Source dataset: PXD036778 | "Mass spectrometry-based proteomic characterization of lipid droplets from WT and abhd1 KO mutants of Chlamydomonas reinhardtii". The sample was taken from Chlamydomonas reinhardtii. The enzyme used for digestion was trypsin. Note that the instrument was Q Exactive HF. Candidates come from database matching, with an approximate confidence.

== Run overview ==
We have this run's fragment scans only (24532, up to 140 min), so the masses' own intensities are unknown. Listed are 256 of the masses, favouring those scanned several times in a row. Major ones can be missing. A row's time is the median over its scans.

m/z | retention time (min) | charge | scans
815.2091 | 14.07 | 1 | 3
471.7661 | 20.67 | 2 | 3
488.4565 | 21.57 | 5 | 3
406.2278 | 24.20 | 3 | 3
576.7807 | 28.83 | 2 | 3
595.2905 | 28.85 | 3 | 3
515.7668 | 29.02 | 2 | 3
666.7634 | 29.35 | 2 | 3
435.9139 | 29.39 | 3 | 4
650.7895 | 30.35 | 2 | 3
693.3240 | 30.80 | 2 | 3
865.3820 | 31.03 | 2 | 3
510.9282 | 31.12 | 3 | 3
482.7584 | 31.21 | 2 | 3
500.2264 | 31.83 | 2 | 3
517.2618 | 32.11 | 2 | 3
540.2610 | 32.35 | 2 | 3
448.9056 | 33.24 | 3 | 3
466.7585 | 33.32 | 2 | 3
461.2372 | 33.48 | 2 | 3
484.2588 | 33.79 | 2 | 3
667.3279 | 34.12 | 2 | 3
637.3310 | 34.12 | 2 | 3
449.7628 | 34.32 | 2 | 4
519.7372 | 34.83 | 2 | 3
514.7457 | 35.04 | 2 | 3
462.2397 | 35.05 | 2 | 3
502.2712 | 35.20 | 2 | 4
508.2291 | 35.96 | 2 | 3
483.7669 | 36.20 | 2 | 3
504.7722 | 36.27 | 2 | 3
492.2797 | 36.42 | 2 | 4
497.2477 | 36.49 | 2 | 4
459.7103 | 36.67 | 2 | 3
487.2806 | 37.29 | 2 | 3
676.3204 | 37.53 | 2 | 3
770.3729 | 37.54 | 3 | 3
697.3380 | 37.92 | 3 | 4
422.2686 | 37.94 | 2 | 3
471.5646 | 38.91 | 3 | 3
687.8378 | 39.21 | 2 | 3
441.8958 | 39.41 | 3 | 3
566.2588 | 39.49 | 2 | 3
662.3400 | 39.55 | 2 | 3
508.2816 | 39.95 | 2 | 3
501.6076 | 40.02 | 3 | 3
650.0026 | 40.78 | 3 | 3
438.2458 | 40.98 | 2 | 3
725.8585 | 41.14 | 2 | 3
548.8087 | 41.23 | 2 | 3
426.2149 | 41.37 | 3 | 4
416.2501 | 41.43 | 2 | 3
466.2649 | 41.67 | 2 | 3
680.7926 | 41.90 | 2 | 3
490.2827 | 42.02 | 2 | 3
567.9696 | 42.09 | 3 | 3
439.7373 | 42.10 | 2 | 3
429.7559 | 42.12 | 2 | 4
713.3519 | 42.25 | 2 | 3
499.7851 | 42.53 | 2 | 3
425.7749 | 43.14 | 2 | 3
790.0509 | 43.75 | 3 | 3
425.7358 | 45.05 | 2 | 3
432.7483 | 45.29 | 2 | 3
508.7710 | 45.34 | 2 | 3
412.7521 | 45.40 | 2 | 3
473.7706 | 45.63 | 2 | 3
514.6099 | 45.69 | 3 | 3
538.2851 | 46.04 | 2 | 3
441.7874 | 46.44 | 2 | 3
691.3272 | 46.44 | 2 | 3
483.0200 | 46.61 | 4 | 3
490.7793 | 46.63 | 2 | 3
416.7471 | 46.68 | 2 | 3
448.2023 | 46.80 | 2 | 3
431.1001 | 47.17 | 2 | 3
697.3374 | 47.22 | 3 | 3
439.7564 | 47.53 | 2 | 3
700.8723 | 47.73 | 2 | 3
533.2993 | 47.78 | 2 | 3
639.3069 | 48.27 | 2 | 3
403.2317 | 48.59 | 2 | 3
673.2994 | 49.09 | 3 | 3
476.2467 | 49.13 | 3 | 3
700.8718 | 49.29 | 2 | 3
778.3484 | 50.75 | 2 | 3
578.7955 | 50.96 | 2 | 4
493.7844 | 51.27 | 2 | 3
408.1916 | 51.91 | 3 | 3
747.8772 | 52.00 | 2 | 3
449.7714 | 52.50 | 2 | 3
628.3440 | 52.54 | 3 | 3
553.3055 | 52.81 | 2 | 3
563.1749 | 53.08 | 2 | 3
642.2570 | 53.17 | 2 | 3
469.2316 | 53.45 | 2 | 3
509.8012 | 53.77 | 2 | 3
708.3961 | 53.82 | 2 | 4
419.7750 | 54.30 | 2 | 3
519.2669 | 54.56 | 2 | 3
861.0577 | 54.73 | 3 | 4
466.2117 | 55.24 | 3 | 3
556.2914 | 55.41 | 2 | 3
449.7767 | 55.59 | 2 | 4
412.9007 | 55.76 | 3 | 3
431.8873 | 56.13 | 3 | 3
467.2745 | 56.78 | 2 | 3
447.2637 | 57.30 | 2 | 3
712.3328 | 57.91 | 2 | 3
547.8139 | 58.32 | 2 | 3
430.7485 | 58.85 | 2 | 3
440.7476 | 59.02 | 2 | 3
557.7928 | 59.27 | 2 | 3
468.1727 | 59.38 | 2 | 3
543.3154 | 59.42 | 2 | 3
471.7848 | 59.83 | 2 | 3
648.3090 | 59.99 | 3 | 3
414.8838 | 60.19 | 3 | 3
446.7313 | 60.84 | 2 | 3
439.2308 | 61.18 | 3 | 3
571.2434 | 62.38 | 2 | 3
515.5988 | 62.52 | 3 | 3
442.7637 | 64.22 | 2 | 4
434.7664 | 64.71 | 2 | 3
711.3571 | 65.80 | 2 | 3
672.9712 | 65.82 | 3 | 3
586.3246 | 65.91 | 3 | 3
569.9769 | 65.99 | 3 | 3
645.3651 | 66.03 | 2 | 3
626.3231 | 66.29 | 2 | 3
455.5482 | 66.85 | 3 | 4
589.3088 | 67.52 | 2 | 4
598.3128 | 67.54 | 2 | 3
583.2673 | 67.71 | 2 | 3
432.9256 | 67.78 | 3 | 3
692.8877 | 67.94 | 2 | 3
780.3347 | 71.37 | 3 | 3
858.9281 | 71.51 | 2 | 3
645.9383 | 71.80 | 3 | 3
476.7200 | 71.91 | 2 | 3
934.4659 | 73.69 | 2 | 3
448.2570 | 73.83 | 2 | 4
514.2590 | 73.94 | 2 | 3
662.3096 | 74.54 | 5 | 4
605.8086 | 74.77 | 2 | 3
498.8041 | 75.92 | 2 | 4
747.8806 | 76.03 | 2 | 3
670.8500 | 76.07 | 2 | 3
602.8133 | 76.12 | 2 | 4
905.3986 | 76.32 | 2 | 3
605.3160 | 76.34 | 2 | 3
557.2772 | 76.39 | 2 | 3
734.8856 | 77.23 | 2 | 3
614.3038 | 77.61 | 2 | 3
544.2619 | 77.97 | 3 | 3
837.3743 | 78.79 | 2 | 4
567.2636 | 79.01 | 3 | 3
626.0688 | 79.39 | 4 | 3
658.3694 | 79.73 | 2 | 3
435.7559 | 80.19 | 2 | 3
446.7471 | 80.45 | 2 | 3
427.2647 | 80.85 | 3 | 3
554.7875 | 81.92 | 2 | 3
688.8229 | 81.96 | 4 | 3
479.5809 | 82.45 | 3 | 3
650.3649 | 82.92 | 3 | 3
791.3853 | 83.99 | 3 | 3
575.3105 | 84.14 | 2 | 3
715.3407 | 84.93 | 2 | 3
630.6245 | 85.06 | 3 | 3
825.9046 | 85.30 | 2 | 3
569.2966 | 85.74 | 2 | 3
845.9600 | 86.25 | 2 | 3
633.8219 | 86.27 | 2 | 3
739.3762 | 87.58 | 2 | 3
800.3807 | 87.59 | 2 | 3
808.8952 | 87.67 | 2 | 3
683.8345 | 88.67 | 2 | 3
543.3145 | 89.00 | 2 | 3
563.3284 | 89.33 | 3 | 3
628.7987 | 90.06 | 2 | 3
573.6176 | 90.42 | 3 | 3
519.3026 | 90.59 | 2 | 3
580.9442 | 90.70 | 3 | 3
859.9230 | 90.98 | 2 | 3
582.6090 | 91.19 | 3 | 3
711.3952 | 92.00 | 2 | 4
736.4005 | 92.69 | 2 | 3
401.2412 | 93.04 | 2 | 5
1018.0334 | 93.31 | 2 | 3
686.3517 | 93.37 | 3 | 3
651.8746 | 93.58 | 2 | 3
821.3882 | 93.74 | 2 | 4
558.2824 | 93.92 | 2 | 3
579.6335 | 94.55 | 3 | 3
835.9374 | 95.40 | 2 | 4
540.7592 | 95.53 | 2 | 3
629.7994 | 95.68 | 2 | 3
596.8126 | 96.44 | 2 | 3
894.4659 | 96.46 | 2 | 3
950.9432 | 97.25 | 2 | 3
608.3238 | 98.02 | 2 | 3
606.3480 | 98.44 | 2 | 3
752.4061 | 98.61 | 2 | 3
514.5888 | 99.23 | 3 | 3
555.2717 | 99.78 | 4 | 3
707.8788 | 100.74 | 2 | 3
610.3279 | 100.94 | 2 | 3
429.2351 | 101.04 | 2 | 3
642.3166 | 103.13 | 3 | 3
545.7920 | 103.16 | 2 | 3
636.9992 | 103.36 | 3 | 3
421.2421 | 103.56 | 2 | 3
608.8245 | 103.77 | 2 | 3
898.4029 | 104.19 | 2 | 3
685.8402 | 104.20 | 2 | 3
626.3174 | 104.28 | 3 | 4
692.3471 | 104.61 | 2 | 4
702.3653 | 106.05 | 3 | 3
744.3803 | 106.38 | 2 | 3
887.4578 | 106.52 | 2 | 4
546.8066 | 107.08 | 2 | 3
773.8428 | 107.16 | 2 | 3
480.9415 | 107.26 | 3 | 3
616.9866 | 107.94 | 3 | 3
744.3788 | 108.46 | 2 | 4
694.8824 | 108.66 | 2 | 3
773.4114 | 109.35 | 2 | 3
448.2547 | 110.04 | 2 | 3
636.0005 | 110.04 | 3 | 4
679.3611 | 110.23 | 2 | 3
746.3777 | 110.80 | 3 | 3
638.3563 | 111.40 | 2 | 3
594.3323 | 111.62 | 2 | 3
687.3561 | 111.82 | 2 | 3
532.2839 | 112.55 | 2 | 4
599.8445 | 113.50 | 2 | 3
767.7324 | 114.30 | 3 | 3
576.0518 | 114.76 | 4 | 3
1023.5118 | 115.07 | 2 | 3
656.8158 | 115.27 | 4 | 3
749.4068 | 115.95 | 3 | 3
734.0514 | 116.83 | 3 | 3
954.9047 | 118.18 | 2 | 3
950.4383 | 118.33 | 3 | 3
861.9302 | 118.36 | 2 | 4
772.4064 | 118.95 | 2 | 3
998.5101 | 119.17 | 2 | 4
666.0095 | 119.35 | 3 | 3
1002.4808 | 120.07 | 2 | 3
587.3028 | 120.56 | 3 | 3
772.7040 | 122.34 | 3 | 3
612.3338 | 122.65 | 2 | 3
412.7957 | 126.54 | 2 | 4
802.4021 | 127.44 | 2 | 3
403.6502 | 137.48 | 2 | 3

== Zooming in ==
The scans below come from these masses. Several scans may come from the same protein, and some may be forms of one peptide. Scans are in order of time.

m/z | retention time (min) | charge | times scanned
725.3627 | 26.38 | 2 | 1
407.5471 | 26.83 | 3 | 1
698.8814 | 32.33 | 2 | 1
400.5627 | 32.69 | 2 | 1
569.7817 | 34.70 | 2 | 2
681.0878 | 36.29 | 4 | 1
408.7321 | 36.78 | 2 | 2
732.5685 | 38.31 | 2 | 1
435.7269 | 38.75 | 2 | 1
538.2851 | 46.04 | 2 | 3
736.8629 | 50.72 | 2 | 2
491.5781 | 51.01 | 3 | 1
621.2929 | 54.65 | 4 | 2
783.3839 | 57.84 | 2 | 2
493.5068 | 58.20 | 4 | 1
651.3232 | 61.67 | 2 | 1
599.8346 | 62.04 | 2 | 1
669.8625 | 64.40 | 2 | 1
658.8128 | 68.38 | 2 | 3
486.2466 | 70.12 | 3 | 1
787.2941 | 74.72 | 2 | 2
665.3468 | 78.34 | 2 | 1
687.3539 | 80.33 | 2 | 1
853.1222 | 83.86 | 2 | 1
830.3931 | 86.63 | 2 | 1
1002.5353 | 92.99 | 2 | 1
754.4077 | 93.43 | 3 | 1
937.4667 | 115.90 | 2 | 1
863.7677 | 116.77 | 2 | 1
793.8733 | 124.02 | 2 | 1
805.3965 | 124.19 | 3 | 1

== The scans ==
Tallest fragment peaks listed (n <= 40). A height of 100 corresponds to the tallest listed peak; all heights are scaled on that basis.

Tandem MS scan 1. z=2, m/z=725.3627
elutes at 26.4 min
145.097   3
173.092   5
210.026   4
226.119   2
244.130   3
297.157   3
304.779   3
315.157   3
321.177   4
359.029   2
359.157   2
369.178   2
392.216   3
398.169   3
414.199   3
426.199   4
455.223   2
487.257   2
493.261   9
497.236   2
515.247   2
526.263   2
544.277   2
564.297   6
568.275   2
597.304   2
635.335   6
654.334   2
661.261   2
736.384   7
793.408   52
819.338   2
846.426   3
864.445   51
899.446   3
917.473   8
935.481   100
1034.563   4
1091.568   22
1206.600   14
Assignments: 321.177: y3+ | 392.216: y4+ | 493.261: y5+ | 564.297: y6+ | 635.335: y7+ | 736.384: y8+ | 793.408: y9+ | 864.445: y10+ | 935.481: y11+ | 1091.568: y13+ | 1206.600: y14+ | 173.092: b2+ | 244.130: b3+ | 359.157: b4+ | 515.247: b6+ | 846.426: y10-H2O+ | 917.473: y11-H2O+ | 226.119: b3-H2O+ | 398.169: b5-H2O+ | 497.236: b6-H2O+ | 568.275: b7-H2O+ | 145.097: a2+
Plausible peptides:
* TAADGVAAGTAATASSK (confidence 99%)
Protein: 3-beta hydroxysteroid dehydrogenase/isomerase domain-containing protein (CHLRE_12g518650v5, A8J664)

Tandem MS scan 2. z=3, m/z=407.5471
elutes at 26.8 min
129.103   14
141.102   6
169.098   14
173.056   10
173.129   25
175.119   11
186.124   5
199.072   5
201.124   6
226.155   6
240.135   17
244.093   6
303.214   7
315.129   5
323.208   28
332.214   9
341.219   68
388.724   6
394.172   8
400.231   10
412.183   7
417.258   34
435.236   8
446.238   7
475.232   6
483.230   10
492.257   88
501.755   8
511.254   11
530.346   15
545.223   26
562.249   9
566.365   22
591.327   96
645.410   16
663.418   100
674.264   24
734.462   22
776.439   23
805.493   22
Assignments: 175.119: y1+ | 435.236: y3+ | 492.257: y4+ | 591.327: y5+ | 776.439: y7+ | 388.724: y7++ | 446.238: y8++ | 201.124: b2+ | 475.232: y4-NH3+ | 501.755: y9-H2O++ | 173.129: a2+
Plausible peptides:
* TVEDGKVGPYR (confidence 99%)
Protein: Long-chain-fatty-acid--CoA ligase (CHLRE_03g182050v5, A8JH58)
Probably mixed in: DGAAPAAPPKPPK, 3+, precursor 406.23. Ions: 173.056: b2+ | 244.093: b3+ | 315.129: b4+ | 341.219: y3+ | 412.183: b5+ | 566.365: y5+ | 663.418: y6+ | 734.462: y7+ | 805.493: y8+

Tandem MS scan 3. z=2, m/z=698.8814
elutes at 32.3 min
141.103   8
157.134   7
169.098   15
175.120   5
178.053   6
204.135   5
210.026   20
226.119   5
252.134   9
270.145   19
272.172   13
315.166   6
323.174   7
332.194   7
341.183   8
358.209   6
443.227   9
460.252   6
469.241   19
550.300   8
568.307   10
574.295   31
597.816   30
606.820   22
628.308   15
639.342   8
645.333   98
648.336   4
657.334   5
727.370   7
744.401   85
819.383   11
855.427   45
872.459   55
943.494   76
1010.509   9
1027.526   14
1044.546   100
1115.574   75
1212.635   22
Assignments: 204.135: y2+ | 332.194: y3+ | 460.252: y4+ | 574.295: y5+ | 645.333: y6+ | 744.401: y7+ | 872.459: y8+ | 943.494: y9+ | 1044.546: y10+ | 1115.574: y11+ | 1212.635: y12+ | 606.820: y12++ | 315.166: y3-NH3+ | 443.227: y4-NH3+ | 628.308: y6-NH3+ | 727.370: y7-NH3+ | 855.427: y8-NH3+ | 1027.526: y10-NH3+ | 597.816: y12-H2O++ | 157.134: a2+ | 141.103: int(PA-CO) | 169.098: int(PA) | 252.134: int(PAT-H2O) | 270.145: int(PAT) | 341.183: int(PATA) | 469.241: int(PATAQ) | 568.307: int(PATAQV)
Plausible peptides:
* ALPATAQVANQQGK (confidence 99%)
Protein: NADH:ubiquinone reductase (non-electrogenic) (CHLRE_19g750547v5, A0A2K3CNE3)

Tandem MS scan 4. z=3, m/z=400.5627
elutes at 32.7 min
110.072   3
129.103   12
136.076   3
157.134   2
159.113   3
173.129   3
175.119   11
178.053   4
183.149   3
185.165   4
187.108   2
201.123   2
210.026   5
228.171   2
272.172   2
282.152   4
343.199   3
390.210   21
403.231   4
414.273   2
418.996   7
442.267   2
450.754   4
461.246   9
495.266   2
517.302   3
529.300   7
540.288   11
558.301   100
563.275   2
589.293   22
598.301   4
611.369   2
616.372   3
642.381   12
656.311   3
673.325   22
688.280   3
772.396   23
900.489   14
Assignments: 175.119: y1+ | 390.210: y3+ | 461.246: y4+ | 558.301: y5+ | 673.325: y6+ | 772.396: y7+ | 900.489: y8+ | 450.754: y8++ | 201.123: b2+ | 642.381: b6+ | 540.288: y5-H2O+ | 173.129: a2+ | 159.113: int(SV-CO) | 187.108: int(SV) | 228.171: int(VK) | 343.199: int(KVD) | 414.273: int(SVKV) | 442.267: int(VKVD)
Plausible peptides:
* LSVKVDPASQR (confidence 99%)
Protein: Aconitate hydratase, mitochondrial (CHLRE_01g042750v5, A0A2K3E7I5)

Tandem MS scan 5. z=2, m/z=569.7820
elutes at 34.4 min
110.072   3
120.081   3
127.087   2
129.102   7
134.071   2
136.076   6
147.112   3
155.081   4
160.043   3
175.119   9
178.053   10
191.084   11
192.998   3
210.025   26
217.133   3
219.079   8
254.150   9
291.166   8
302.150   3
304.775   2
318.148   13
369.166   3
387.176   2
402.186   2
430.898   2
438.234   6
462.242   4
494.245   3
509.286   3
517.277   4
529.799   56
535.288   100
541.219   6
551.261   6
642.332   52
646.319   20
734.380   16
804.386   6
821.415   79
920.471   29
Assignments: 147.112: y1+ | 291.166: y3+ | 438.234: y4+ | 535.288: y5+ | 734.380: y7+ | 821.415: y8+ | 920.471: y9+ | 219.079: b2+ | 318.148: b3+ | 129.102: y1-H2O+ | 517.277: y5-H2O+ | 646.319: y6-NH3+ | 804.386: y8-NH3+ | 155.081: b2-CH4SO+ | 254.150: b3-CH4SO+ | 191.084: a2+ | 302.150: int(PFG) | 120.081: F immonium
Plausible peptides:
* M[Oxidation]AVSAQPFGSK (confidence 99%)
Protein: EXPERA domain-containing protein (CHLRE_01g050000v5, A0A2K3E7Z2)

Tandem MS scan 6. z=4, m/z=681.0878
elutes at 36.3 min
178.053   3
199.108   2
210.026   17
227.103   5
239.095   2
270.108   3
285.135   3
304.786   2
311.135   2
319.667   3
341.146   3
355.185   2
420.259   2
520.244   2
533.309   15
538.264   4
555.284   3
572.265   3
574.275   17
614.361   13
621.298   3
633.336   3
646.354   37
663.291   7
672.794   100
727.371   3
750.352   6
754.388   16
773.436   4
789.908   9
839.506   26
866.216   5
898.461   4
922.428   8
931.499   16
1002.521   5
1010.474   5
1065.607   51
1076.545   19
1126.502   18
Assignments: 614.361: y5+ | 839.506: y7+ | 420.259: y7++ | 1065.607: y9+ | 533.309: y9++ | 646.354: y11++ | 754.388: y13++ | 789.908: y14++ | 555.284: b5+ | 727.371: b7+ | 311.135: b3-NH3+ | 538.264: b5-NH3+ | 1126.502: b11-NH3+ | 199.108: int(EP-CO) | 227.103: int(EP)
Plausible peptides:
* QQAQVTAAEDTASEPEPEPKPVDRK (confidence 90%)
Protein: Phosphatidate cytidylyltransferase (CHLRE_03g186200v5, A0A2K3DY25)

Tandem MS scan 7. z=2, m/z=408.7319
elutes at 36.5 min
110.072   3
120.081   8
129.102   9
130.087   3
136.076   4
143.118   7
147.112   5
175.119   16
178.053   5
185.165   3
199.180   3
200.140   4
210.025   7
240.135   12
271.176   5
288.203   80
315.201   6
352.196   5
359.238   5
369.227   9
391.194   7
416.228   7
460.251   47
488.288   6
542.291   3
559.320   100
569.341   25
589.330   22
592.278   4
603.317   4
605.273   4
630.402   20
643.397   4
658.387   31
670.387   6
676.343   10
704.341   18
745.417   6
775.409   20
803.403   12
Assignments: 175.119: y1+ | 288.203: y2+ | 460.251: y4+ | 559.320: y5+ | 658.387: y6+ | 745.417: y7+ | 271.176: y2-NH3+ | 542.291: y5-NH3+ | 240.135: b3-H2O+
Plausible peptides:
* ASVVGDLR (confidence 99%)
Protein: 3-beta hydroxysteroid dehydrogenase/isomerase domain-containing protein (CHLRE_12g518650v5, A8J664)

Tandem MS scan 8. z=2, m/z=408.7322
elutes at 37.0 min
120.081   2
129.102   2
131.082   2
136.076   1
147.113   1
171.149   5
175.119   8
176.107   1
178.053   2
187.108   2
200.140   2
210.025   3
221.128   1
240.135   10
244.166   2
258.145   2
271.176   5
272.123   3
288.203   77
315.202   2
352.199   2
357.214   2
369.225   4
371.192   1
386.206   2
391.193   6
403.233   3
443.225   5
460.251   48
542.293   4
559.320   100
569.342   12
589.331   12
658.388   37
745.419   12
The same precursor as scan 7. Recurring here: scan 7's y1+, y2+, y4+, y5+, y6+ and y7+.
Assignments: 175.119: y1+ | 288.203: y2+ | 403.233: y3+ | 460.251: y4+ | 559.320: y5+ | 658.388: y6+ | 745.419: y7+ | 258.145: b3+ | 357.214: b4+ | 271.176: y2-NH3+ | 386.206: y3-NH3+ | 443.225: y4-NH3+ | 542.293: y5-NH3+ | 240.135: b3-H2O+ | 131.082: a2+ | 187.108: int(SV) | 272.123: int(VGD) | 371.192: int(VVGD)
Plausible peptides:
* ASVVGDLR (confidence 99%)
Protein: 3-beta hydroxysteroid dehydrogenase/isomerase domain-containing protein (CHLRE_12g518650v5, A8J664)

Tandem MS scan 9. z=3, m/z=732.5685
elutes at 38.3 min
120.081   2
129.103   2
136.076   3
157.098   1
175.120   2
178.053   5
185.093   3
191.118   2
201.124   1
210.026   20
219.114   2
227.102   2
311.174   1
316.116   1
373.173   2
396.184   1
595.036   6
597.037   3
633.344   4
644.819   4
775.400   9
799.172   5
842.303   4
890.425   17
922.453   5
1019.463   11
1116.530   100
Assignments: none made
Plausible peptides: no confident match

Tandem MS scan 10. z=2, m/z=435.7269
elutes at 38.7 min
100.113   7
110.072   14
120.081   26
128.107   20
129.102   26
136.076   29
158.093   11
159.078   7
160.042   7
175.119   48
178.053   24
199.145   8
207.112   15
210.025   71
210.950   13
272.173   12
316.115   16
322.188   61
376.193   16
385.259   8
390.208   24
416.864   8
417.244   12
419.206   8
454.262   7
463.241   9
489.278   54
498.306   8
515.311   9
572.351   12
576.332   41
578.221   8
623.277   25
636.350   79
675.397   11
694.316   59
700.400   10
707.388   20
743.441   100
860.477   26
Assignments: 175.119: y1+ | 390.208: y3+ | 489.278: y4+ | 636.350: y5+ | 707.388: y6+ | 158.093: y1-NH3+ | 463.241: b4-H2O+ | 207.112: a2+ | 120.081: F immonium | 136.076: Y immonium
Plausible peptides:
* YAFVSQR (confidence 99%)
Protein: protein-serine/threonine phosphatase (CHLRE_10g443550v5, A0A2K3DAN5)

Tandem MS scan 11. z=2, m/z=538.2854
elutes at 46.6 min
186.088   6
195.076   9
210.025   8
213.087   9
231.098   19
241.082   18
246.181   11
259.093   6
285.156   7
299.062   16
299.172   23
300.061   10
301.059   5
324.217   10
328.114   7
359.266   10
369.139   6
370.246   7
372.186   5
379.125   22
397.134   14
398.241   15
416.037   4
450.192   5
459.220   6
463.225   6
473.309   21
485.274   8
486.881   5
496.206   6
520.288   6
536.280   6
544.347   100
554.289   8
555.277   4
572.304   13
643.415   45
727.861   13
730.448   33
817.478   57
Assignments: 246.181: y2+ | 359.266: y3+ | 473.309: y4+ | 544.347: y5+ | 643.415: y6+ | 730.448: y7+ | 817.478: y8+ | 259.093: b2+ | 241.082: b2-H2O+ | 328.114: b3-H2O+ | 231.098: a2+ | 186.088: int(AN) | 285.156: int(VAN) | 299.172: int(ANL) | 372.186: int(SVAN) | 398.241: int(VANL)
Plausible peptides:
* EESSVANLVK (confidence 99%)
Protein: Uncharacterized protein (CHLRE_02g079800v5, A0A2K3E0I6)

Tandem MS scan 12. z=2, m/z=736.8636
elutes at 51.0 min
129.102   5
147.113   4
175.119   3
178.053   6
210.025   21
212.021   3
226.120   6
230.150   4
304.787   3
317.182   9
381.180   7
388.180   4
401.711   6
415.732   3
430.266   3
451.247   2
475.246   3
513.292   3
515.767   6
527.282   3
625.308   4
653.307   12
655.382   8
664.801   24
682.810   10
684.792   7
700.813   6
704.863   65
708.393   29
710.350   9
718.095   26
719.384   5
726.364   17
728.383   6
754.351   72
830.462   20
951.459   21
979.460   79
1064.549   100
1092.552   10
Assignments: 147.113: y1+ | 381.180: y3+ | 719.384: y6+ | 653.307: b5+ | 754.351: b6+ | 979.460: b8+ | 1092.552: b9+ | 129.102: y1-H2O+ | 230.150: y2-CH4SO+ | 317.182: y3-CH4SO+ | 430.266: y4-CH4SO+ | 655.382: y6-CH4SO+ | 401.711: y7-H2O++ | 625.308: a5+ | 1064.549: a9+ | 704.863: precursor-CH4SO++
Plausible peptides:
* RDFAYTPQISM[Oxidation]K (confidence 90%)
Protein: 3-beta hydroxysteroid dehydrogenase/isomerase domain-containing protein (CHLRE_12g518650v5, A8J664)

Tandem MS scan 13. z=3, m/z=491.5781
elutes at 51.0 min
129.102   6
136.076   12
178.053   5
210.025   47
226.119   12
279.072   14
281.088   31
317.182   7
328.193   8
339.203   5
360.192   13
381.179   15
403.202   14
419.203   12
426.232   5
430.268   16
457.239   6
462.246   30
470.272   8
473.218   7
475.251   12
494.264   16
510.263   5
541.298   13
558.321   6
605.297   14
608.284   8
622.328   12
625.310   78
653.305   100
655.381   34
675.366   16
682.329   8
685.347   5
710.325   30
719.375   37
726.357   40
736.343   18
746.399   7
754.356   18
Same neutral mass as scan 12, in a different charge state and at about the same time. The peaks in common include scan 12's b5+, b6+, y3+ and y6+.
Assignments: 381.179: y3+ | 494.264: y4+ | 622.328: y5+ | 719.375: y6+ | 360.192: y6++ | 419.203: b3+ | 653.305: b5+ | 754.356: b6+ | 129.102: y1-H2O+ | 317.182: y3-CH4SO+ | 430.268: y4-CH4SO+ | 558.321: y5-CH4SO+ | 605.297: y5-NH3+ | 655.381: y6-CH4SO+ | 328.193: y6-CH4SO++ | 473.218: b4-NH3+ | 736.343: b6-H2O+ | 625.310: a5+ | 726.357: a6+ | 339.203: int(PQI) | 426.232: int(PQIS) | 136.076: Y immonium
Plausible peptides:
* RDFAYTPQISM[Oxidation]K (confidence 99%)
Protein: 3-beta hydroxysteroid dehydrogenase/isomerase domain-containing protein (CHLRE_12g518650v5, A8J664)

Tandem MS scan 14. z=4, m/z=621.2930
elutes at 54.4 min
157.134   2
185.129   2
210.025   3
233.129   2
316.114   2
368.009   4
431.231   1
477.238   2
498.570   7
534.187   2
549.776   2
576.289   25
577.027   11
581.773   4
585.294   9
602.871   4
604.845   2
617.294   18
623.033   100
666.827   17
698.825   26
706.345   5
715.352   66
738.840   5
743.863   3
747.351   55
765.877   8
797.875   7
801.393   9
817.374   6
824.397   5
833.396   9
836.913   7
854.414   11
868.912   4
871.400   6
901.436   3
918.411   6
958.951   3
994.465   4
Assignments: 576.289: y4+ | 581.773: y9++ | 698.825: y11++ | 747.351: y12++ | 498.570: y12+++ | 797.875: y13++ | 833.396: y14++ | 868.912: y15++ | 185.129: b2+ | 431.231: b4+ | 617.294: b6+ | 817.374: b8+ | 871.400: y7-CH4SO+ | 549.776: y9-CH4SO++ | 666.827: y11-CH4SO++ | 715.352: y12-CH4SO++ | 738.840: y12-NH3++ | 765.877: y13-CH4SO++ | 801.393: y14-CH4SO++ | 836.913: y15-CH4SO++ | 157.134: a2+ | 316.114: int(ADE)
Plausible peptides:
* ALVM[Oxidation]ADEAATPYAARPM[Oxidation]DHYTR (confidence 90%)
Protein: 3-beta hydroxysteroid dehydrogenase/isomerase domain-containing protein (CHLRE_12g518650v5, A8J664)

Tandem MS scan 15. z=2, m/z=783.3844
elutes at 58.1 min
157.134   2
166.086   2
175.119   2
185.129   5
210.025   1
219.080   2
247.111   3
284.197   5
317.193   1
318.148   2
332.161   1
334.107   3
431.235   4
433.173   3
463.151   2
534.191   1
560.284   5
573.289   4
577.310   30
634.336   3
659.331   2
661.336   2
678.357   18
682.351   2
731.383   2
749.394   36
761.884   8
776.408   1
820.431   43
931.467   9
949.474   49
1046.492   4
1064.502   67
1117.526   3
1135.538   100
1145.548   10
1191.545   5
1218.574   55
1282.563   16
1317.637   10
Assignments: 175.119: y1+ | 317.193: y3+ | 577.310: y5+ | 678.357: y6+ | 749.394: y7+ | 820.431: y8+ | 949.474: y9+ | 1064.502: y10+ | 1135.538: y11+ | 1282.563: y12+ | 185.129: b2+ | 284.197: b3+ | 431.235: b4+ | 560.284: y5-NH3+ | 661.336: y6-NH3+ | 731.383: y7-H2O+ | 931.467: y9-H2O+ | 1046.492: y10-H2O+ | 1117.526: y11-H2O+ | 1218.574: y12-CH4SO+ | 1317.637: y13-CH4SO+ | 157.134: a2+ | 219.080: int(M[Oxidation]A) | 247.111: int(VM[Oxidation]) | 318.148: int(VM[Oxidation]A) | 332.161: int(PYA) | 334.107: int(M[Oxidation]AD) | 433.173: int(VM[Oxidation]AD) | 463.151: int(M[Oxidation]ADE)
Plausible peptides:
* ALVM[Oxidation]ADEAATPYAAR (confidence 99%)
Protein: 3-beta hydroxysteroid dehydrogenase/isomerase domain-containing protein (CHLRE_12g518650v5, A8J664)

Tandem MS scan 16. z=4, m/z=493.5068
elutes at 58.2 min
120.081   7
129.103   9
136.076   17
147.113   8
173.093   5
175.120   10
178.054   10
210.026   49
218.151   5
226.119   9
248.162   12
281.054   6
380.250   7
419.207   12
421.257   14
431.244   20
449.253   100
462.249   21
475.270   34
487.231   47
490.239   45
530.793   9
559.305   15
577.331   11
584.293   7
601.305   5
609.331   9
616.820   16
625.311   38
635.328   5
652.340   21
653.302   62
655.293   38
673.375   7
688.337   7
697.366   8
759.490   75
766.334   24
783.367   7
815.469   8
Compared with scan 13, the neutral mass is about 498.29 Da heavier. The peaks in common include scan 13's b3+ and b5+. Shifted by that mass, divided by the ion's charge: that scan's y6++ to 609.331 (y11++ here).
Assignments: 147.113: y1+ | 218.151: y2+ | 609.331: y11++ | 419.207: b3+ | 490.239: b4+ | 653.302: b5+ | 129.103: y1-H2O+ | 577.331: y11-CH4SO++ | 655.293: b11-NH3++ | 462.249: a4+ | 625.311: a5+ | 120.081: F immonium | 136.076: Y immonium
Plausible peptides:
* RDFAYTPQISM[Oxidation]KDAIAK (confidence 90%)
Protein: 3-beta hydroxysteroid dehydrogenase/isomerase domain-containing protein (CHLRE_12g518650v5, A8J664)

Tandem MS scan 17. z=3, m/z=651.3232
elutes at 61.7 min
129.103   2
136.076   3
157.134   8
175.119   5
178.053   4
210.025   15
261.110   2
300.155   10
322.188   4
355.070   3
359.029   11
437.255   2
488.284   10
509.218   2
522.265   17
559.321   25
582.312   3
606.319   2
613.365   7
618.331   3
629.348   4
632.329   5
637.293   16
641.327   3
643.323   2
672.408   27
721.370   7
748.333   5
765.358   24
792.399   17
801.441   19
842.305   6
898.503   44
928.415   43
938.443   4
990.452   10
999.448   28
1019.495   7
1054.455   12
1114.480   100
Assignments: 175.119: y1+ | 488.284: y4+ | 559.321: y5+ | 672.408: y6+ | 801.441: y7+ | 898.503: y8+ | 721.370: b7+ | 792.399: b8+ | 1054.455: b10+
Plausible peptides:
* VIAHQGDAM[Oxidation]DPELAAIER (confidence 90%)
Protein: Protein kinase domain-containing protein (CHLRE_16g649100v5, A0A2K3CSP4)
Probably mixed in: AIDAYQDAEFR, 2+, precursor 649.80. Ions: 300.155: b3+ | 322.188: y2+ | 522.265: y4+ | 637.293: y5+ | 765.358: y6+ | 928.415: y7+ | 1114.480: y9+

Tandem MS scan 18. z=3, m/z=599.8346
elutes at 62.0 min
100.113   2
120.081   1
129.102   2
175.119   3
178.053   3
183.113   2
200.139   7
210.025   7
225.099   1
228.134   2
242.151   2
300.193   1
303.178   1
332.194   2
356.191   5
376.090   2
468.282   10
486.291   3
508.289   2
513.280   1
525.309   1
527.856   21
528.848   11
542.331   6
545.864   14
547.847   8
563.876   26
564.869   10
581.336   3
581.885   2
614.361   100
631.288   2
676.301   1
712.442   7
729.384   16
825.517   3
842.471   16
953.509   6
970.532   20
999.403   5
Assignments: none made
Plausible peptides: unknown

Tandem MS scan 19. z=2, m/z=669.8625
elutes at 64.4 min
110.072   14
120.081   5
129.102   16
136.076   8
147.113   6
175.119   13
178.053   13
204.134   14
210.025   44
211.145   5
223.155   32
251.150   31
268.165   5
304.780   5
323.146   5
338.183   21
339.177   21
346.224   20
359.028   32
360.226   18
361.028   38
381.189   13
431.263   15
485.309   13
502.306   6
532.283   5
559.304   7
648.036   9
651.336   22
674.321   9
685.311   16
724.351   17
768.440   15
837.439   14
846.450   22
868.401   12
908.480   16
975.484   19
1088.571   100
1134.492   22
Assignments: 147.113: y1+ | 204.134: y2+ | 360.226: y4+ | 431.263: y5+ | 502.306: y6+ | 846.450: y9+ | 975.484: y10+ | 1088.571: y11+ | 251.150: b2+ | 724.351: b6+ | 837.439: b7+ | 908.480: b8+ | 129.102: y1-H2O+ | 346.224: b3-H2O+ | 559.304: b11-H2O++ | 223.155: a2+ | 110.072: H immonium
Plausible peptides:
* HLLEAC[Carbamidomethyl]LAAGVGK (confidence 99%)
Protein: 3-beta hydroxysteroid dehydrogenase/isomerase domain-containing protein (CHLRE_12g518650v5, A8J664)

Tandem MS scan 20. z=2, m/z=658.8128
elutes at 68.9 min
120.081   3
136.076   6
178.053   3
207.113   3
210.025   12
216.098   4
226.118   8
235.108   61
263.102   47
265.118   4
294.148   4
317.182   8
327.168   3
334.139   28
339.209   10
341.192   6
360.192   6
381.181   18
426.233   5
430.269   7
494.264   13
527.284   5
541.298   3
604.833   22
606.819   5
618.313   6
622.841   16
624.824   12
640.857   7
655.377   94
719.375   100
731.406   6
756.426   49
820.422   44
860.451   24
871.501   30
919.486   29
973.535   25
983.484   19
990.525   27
Compared with scan 13, the neutral mass is about 156.10 Da lighter. Shared peaks include scan 13's y3+, y4+, y6+ and y6++. Shifted by that mass: scan 13's b3+ to 263.102 (b2+ here).
Assignments: 294.148: y2+ | 381.181: y3+ | 494.264: y4+ | 719.375: y6+ | 360.192: y6++ | 820.422: y7+ | 983.484: y8+ | 263.102: b2+ | 334.139: b3+ | 317.182: y3-CH4SO+ | 430.269: y4-CH4SO+ | 655.377: y6-CH4SO+ | 756.426: y7-CH4SO+ | 919.486: y8-CH4SO+ | 990.525: y9-CH4SO+ | 235.108: a2+ | 226.118: int(PQ) | 265.118: int(YT) | 327.168: int(TPQ) | 426.233: int(PQIS) | 120.081: F immonium | 136.076: Y immonium
Plausible peptides:
* DFAYTPQISM[Oxidation]K (confidence 99%)
Protein: 3-beta hydroxysteroid dehydrogenase/isomerase domain-containing protein (CHLRE_12g518650v5, A8J664)

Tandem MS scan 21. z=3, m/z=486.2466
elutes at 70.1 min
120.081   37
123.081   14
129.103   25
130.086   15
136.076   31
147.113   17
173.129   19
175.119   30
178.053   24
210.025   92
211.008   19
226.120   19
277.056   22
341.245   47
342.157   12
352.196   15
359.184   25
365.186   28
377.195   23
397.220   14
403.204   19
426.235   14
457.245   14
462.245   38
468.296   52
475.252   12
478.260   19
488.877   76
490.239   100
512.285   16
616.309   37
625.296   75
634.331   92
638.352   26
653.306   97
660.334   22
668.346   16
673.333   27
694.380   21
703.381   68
Compared with scan 13, this peptide measures about 15.99 Da lighter. The peaks in common include scan 13's b5+. Moved by the same mass, divided by the ion's charge: that scan's y3+ to 365.186, y6+ to 703.381, y6++ to 352.196.
Assignments: 147.113: y1+ | 365.186: y3+ | 703.381: y6+ | 352.196: y6++ | 490.239: b4+ | 653.306: b5+ | 129.103: y1-H2O+ | 130.086: y1-NH3+ | 475.252: y8-H2O++ | 462.245: a4+ | 426.235: int(PQIS) | 120.081: F immonium | 136.076: Y immonium
Plausible peptides:
* RDFAYTPQISMK (confidence 99%)
Protein: 3-beta hydroxysteroid dehydrogenase/isomerase domain-containing protein (CHLRE_12g518650v5, A8J664)

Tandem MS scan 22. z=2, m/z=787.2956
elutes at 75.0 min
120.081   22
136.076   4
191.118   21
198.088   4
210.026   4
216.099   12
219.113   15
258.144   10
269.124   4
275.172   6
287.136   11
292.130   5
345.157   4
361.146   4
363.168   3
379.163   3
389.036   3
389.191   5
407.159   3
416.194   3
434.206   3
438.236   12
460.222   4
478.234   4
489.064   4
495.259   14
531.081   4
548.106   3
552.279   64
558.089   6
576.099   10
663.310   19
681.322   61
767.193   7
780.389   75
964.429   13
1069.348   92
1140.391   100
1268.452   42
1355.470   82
Assignments: none made
Plausible peptides: no confident match

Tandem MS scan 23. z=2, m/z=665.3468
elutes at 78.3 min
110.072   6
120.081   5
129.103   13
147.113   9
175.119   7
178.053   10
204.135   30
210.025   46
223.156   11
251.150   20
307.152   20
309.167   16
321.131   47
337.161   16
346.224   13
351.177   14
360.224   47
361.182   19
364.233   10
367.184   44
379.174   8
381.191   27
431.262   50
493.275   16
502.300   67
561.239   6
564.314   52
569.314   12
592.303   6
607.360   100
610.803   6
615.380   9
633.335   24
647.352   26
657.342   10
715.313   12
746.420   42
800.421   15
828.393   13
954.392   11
Relative to scan 19, this peptide measures about 9.03 Da lighter. Recurring here: scan 19's b2+, y1+, y2+, y4+, y5+ and y6+. Shifted by that mass: that scan's b6+ to 715.313, b7+ to 828.393.
Assignments: 147.113: y1+ | 204.135: y2+ | 360.224: y4+ | 431.262: y5+ | 502.300: y6+ | 615.380: y7+ | 251.150: b2+ | 364.233: b3+ | 493.275: b4+ | 564.314: b5+ | 715.313: b6+ | 828.393: b7+ | 129.103: y1-H2O+ | 346.224: b3-H2O+ | 223.156: a2+ | 110.072: H immonium
Plausible peptides:
* HLLEAC[Trioxidation]LAAGVGK (confidence 90%)
Protein: 3-beta hydroxysteroid dehydrogenase/isomerase domain-containing protein (CHLRE_12g518650v5, A8J664)

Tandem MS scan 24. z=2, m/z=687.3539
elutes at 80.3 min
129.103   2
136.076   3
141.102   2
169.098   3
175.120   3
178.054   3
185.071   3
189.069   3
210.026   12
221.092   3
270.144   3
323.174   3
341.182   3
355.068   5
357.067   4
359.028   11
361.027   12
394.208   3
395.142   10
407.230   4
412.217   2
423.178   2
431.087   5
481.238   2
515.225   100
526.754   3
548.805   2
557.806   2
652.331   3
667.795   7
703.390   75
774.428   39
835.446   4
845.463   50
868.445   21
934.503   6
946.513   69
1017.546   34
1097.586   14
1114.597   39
Assignments: 175.120: y1+ | 703.390: y6+ | 774.428: y7+ | 845.463: y8+ | 946.513: y9+ | 1017.546: y10+ | 1114.597: y11+ | 557.806: y11++ | 189.069: b2+ | 1097.586: y11-NH3+ | 548.805: y11-H2O++ | 141.102: int(AP-CO) | 169.098: int(AP) | 270.144: int(PAT) | 341.182: int(APAT) | 412.217: int(PATAA)
Plausible peptides:
* GMAPATAAPFNGLR (confidence 99%)
Protein: Uncharacterized protein (CHLRE_02g079800v5, A0A2K3E0I6)

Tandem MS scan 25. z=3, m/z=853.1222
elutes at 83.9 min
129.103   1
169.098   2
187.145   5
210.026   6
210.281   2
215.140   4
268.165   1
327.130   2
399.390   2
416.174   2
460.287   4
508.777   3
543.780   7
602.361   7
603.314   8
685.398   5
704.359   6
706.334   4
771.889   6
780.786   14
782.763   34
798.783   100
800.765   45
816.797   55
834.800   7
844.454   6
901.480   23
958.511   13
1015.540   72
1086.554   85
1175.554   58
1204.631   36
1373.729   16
Assignments: 460.287: y5+ | 602.361: y7+ | 844.454: y11+ | 901.480: y12+ | 958.511: y13+ | 1015.540: y14+ | 1086.554: y15+ | 543.780: y15++ | 215.140: b2+ | 1204.631: b12+ | 129.103: y1-H2O+ | 704.359: y19-NH3++ | 268.165: b3-H2O+ | 187.145: a2+ | 169.098: int(AP)
Plausible peptides:
* TLASFASLRADAPAVAGGGGGGAAAGAGKK (confidence 90%)
Protein: 3-beta hydroxysteroid dehydrogenase/isomerase domain-containing protein (CHLRE_12g518650v5, A8J664)

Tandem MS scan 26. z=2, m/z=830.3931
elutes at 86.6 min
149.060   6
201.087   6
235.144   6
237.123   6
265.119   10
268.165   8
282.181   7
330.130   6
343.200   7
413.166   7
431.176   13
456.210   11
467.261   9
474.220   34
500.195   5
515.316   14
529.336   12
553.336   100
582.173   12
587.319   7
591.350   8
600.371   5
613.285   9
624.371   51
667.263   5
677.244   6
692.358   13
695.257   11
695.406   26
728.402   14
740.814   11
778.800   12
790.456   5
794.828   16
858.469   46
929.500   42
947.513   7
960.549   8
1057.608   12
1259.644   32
Assignments: none made
Plausible peptides: unknown

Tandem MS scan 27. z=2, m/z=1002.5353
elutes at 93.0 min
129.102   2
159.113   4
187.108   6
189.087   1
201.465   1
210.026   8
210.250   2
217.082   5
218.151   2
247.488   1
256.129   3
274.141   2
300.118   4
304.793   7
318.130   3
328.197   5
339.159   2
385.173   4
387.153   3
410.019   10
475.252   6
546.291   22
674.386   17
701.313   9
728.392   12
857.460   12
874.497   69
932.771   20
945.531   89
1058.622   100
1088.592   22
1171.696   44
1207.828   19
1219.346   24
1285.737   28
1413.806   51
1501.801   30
Assignments: 218.151: y2+ | 475.252: y4+ | 546.291: y5+ | 674.386: y6+ | 874.497: y8+ | 945.531: y9+ | 1058.622: y10+ | 1171.696: y11+ | 1285.737: y12+ | 1413.806: y14+ | 187.108: b2+ | 274.141: b3+ | 129.102: y1-H2O+ | 328.197: y3-H2O+ | 857.460: y8-NH3+ | 256.129: b3-H2O+ | 385.173: b4-H2O+ | 701.313: b8-H2O+ | 159.113: a2+ | 189.087: int(TS) | 217.082: int(SE) | 300.118: int(SET-H2O) | 318.130: int(SET)
Plausible peptides:
* SVSETSGANLLASLKAEQAK (confidence 99%)
Protein: Uncharacterized protein (CHLRE_02g079800v5, A0A2K3E0I6)

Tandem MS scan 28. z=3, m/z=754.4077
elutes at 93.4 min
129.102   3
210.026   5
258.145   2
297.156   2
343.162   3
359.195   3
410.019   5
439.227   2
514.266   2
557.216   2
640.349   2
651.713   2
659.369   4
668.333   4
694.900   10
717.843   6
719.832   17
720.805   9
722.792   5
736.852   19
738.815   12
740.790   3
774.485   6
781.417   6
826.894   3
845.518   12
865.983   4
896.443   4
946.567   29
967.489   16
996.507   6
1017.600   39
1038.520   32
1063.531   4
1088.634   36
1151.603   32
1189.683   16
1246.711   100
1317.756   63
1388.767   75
Assignments: 774.485: y7+ | 845.518: y8+ | 946.567: y9+ | 1017.600: y10+ | 1088.634: y11+ | 1189.683: y12+ | 1246.711: y13+ | 1317.756: y14+ | 659.369: y14++ | 1388.767: y15+ | 694.900: y15++ | 865.983: y19++ | 258.145: b3+ | 359.195: b4+ | 343.162: int(ADGV)
Plausible peptides:
* SGITTAADGVAAGTAATASSKALLR (confidence 99%)
Protein: 3-beta hydroxysteroid dehydrogenase/isomerase domain-containing protein (CHLRE_12g518650v5, A8J664)

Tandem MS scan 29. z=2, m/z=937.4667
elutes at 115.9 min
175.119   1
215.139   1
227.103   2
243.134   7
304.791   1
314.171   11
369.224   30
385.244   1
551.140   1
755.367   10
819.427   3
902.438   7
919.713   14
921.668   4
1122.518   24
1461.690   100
Assignments: 175.119: y1+ | 369.224: y3+ | 755.367: y7+ | 902.438: y8+ | 1122.518: y10+ | 1461.690: y13+ | 243.134: b2+ | 314.171: b3+ | 215.139: a2+ | 227.103: int(PE)
Plausible peptides:
* LEAVPELGYFPSSDPPR (confidence 99%)
Protein: Long-chain-fatty-acid--CoA ligase (CHLRE_03g182050v5, A8JH58)

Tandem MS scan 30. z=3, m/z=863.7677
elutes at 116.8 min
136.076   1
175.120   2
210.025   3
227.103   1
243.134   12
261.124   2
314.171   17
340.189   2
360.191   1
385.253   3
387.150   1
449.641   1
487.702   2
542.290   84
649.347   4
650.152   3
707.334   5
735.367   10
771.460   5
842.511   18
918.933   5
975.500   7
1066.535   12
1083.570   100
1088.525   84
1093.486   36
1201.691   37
Assignments: 175.120: y1+ | 1083.570: y9+ | 542.290: y9++ | 735.367: y13++ | 918.933: y16++ | 975.500: y17++ | 1088.525: y19++ | 243.134: b2+ | 314.171: b3+ | 1066.535: y9-NH3+ | 227.103: int(PE) | 340.189: int(PEL) | 387.150: int(PSSD) | 136.076: Y immonium
Plausible peptides:
* LEAVPELGYFPSSDPPRGEVC[Carbamidomethyl]IR with an M+1 precursor (confidence 90%)
Protein: Long-chain-fatty-acid--CoA ligase (CHLRE_03g182050v5, A8JH58)

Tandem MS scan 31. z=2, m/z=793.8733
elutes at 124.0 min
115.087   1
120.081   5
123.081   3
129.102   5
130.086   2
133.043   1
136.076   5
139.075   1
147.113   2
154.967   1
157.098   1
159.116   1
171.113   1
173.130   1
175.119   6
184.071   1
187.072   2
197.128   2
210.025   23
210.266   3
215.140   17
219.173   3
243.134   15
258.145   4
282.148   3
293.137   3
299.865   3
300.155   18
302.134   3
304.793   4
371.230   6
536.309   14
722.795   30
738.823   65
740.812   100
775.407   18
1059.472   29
Assignments: 147.113: y1+ | 536.309: y4+ | 1059.472: y8+ | 243.134: b2+ | 300.155: b3+ | 129.102: y1-H2O+ | 130.086: y1-NH3+ | 258.145: y2-H2O+ | 282.148: b3-H2O+ | 215.140: a2+ | 120.081: F immonium | 133.043: C(cam) immonium
Plausible peptides:
* LEGVETC[Carbamidomethyl]FDLFEK (confidence 90%)
Protein: Long-chain-fatty-acid--CoA ligase (CHLRE_03g182050v5, A8JH58)

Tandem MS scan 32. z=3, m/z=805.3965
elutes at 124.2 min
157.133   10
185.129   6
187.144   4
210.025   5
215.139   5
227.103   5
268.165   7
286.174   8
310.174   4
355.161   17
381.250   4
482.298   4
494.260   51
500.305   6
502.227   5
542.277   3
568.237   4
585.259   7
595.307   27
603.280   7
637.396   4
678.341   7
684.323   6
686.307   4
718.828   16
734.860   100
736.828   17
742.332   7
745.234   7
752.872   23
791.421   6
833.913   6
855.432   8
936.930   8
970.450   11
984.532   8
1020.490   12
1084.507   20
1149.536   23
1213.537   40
Assignments: 310.174: y2+ | 494.260: y4+ | 595.307: y5+ | 742.332: y6+ | 855.432: y7+ | 970.450: y8+ | 1084.507: y9+ | 1213.537: y10+ | 185.129: b2+ | 286.174: b3+ | 500.305: b5+ | 678.341: y6-CH4SO+ | 1020.490: y9-CH4SO+ | 1149.536: y10-CH4SO+ | 268.165: b3-H2O+ | 381.250: b4-H2O+ | 482.298: b5-H2O+ | 157.133: a2+ | 187.144: int(IT-CO) | 215.139: int(IT) | 227.103: int(PE) | 355.161: int(PEQ) | 502.227: int(PEQF) | 603.280: int(PEQFT)
Plausible peptides:
* AITLTPEQFTVENDLM[Oxidation]TPSYK (confidence 99%)
Protein: Long-chain-fatty-acid--CoA ligase (CHLRE_03g182050v5, A8JH58)

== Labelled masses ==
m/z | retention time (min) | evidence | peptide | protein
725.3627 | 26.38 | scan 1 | TAADGVAAGTAATASSK | 3-beta hydroxysteroid dehydrogenase/isomerase domain-containing protein (A8J664)
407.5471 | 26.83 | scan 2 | TVEDGKVGPYR | Long-chain-fatty-acid--CoA ligase (A8JH58)
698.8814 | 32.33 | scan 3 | ALPATAQVANQQGK | NADH:ubiquinone reductase (non-electrogenic) (A0A2K3CNE3)
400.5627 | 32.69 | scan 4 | LSVKVDPASQR | Aconitate hydratase, mitochondrial (A0A2K3E7I5)
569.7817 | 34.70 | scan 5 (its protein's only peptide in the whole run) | M[Oxidation]AVSAQPFGSK | EXPERA domain-containing protein (A0A2K3E7Z2) (rests on one peptide)
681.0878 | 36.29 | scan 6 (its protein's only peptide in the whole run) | QQAQVTAAEDTASEPEPEPKPVDRK | Phosphatidate cytidylyltransferase (A0A2K3DY25) (rests on one peptide)
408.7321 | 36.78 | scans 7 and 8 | ASVVGDLR | 3-beta hydroxysteroid dehydrogenase/isomerase domain-containing protein (A8J664)
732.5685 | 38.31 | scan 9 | unassigned | -
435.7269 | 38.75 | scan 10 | YAFVSQR | protein-serine/threonine phosphatase (A0A2K3DAN5)
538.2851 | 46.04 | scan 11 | EESSVANLVK | Uncharacterized protein (A0A2K3E0I6)
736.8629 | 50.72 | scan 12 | RDFAYTPQISM[Oxidation]K | 3-beta hydroxysteroid dehydrogenase/isomerase domain-containing protein (A8J664)
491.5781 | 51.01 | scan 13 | RDFAYTPQISM[Oxidation]K | 3-beta hydroxysteroid dehydrogenase/isomerase domain-containing protein (A8J664)
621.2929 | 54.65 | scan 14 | ALVM[Oxidation]ADEAATPYAARPM[Oxidation]DHYTR | 3-beta hydroxysteroid dehydrogenase/isomerase domain-containing protein (A8J664)
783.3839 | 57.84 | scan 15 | ALVM[Oxidation]ADEAATPYAAR | 3-beta hydroxysteroid dehydrogenase/isomerase domain-containing protein (A8J664)
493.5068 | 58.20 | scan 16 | RDFAYTPQISM[Oxidation]KDAIAK | 3-beta hydroxysteroid dehydrogenase/isomerase domain-containing protein (A8J664)
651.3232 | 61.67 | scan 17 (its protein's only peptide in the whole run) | VIAHQGDAM[Oxidation]DPELAAIER | Protein kinase domain-containing protein (A0A2K3CSP4) (rests on one peptide)
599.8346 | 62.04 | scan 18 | unassigned | -
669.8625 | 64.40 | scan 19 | HLLEAC[Carbamidomethyl]LAAGVGK | 3-beta hydroxysteroid dehydrogenase/isomerase domain-containing protein (A8J664)
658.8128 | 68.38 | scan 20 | DFAYTPQISM[Oxidation]K | 3-beta hydroxysteroid dehydrogenase/isomerase domain-containing protein (A8J664)
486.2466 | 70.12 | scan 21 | RDFAYTPQISMK | 3-beta hydroxysteroid dehydrogenase/isomerase domain-containing protein (A8J664)
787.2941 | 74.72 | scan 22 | unassigned | -
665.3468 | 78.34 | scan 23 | HLLEAC[Trioxidation]LAAGVGK | 3-beta hydroxysteroid dehydrogenase/isomerase domain-containing protein (A8J664)
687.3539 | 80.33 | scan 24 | GMAPATAAPFNGLR | Uncharacterized protein (A0A2K3E0I6)
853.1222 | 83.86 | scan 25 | TLASFASLRADAPAVAGGGGGGAAAGAGKK | 3-beta hydroxysteroid dehydrogenase/isomerase domain-containing protein (A8J664)
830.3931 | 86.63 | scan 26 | unassigned | -
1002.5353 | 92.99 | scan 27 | SVSETSGANLLASLKAEQAK | Uncharacterized protein (A0A2K3E0I6)
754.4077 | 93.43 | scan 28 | SGITTAADGVAAGTAATASSKALLR | 3-beta hydroxysteroid dehydrogenase/isomerase domain-containing protein (A8J664)
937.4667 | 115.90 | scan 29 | LEAVPELGYFPSSDPPR | Long-chain-fatty-acid--CoA ligase (A8JH58)
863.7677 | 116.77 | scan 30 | LEAVPELGYFPSSDPPRGEVC[Carbamidomethyl]IR with an M+1 precursor | Long-chain-fatty-acid--CoA ligase (A8JH58)
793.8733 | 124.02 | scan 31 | LEGVETC[Carbamidomethyl]FDLFEK | Long-chain-fatty-acid--CoA ligase (A8JH58)
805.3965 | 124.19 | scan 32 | AITLTPEQFTVENDLM[Oxidation]TPSYK | Long-chain-fatty-acid--CoA ligase (A8JH58)

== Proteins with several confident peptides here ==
- Scans 1, 7, 8, 12, 13, 14, 15, 16, 19, 20, 21, 23, 25 and 28: 10 peptides of 3-beta hydroxysteroid dehydrogenase/isomerase domain-containing protein (CHLRE_12g518650v5, A8J664). These scans cover residues 6-30, 71-78, 122-134, 149-170 and 353-399 of its 401 residues.
- Scans 2, 29, 30, 31 and 32: 5 peptides of Long-chain-fatty-acid--CoA ligase (CHLRE_03g182050v5, A8JH58). These scans cover residues 29-41, 56-66, 444-466 and 610-630 of its 667 residues.
- Scans 11, 24 and 27: 3 peptides of Uncharacterized protein (CHLRE_02g079800v5, A0A2K3E0I6). These scans cover residues 27-56 and 130-143 of its 150 residues.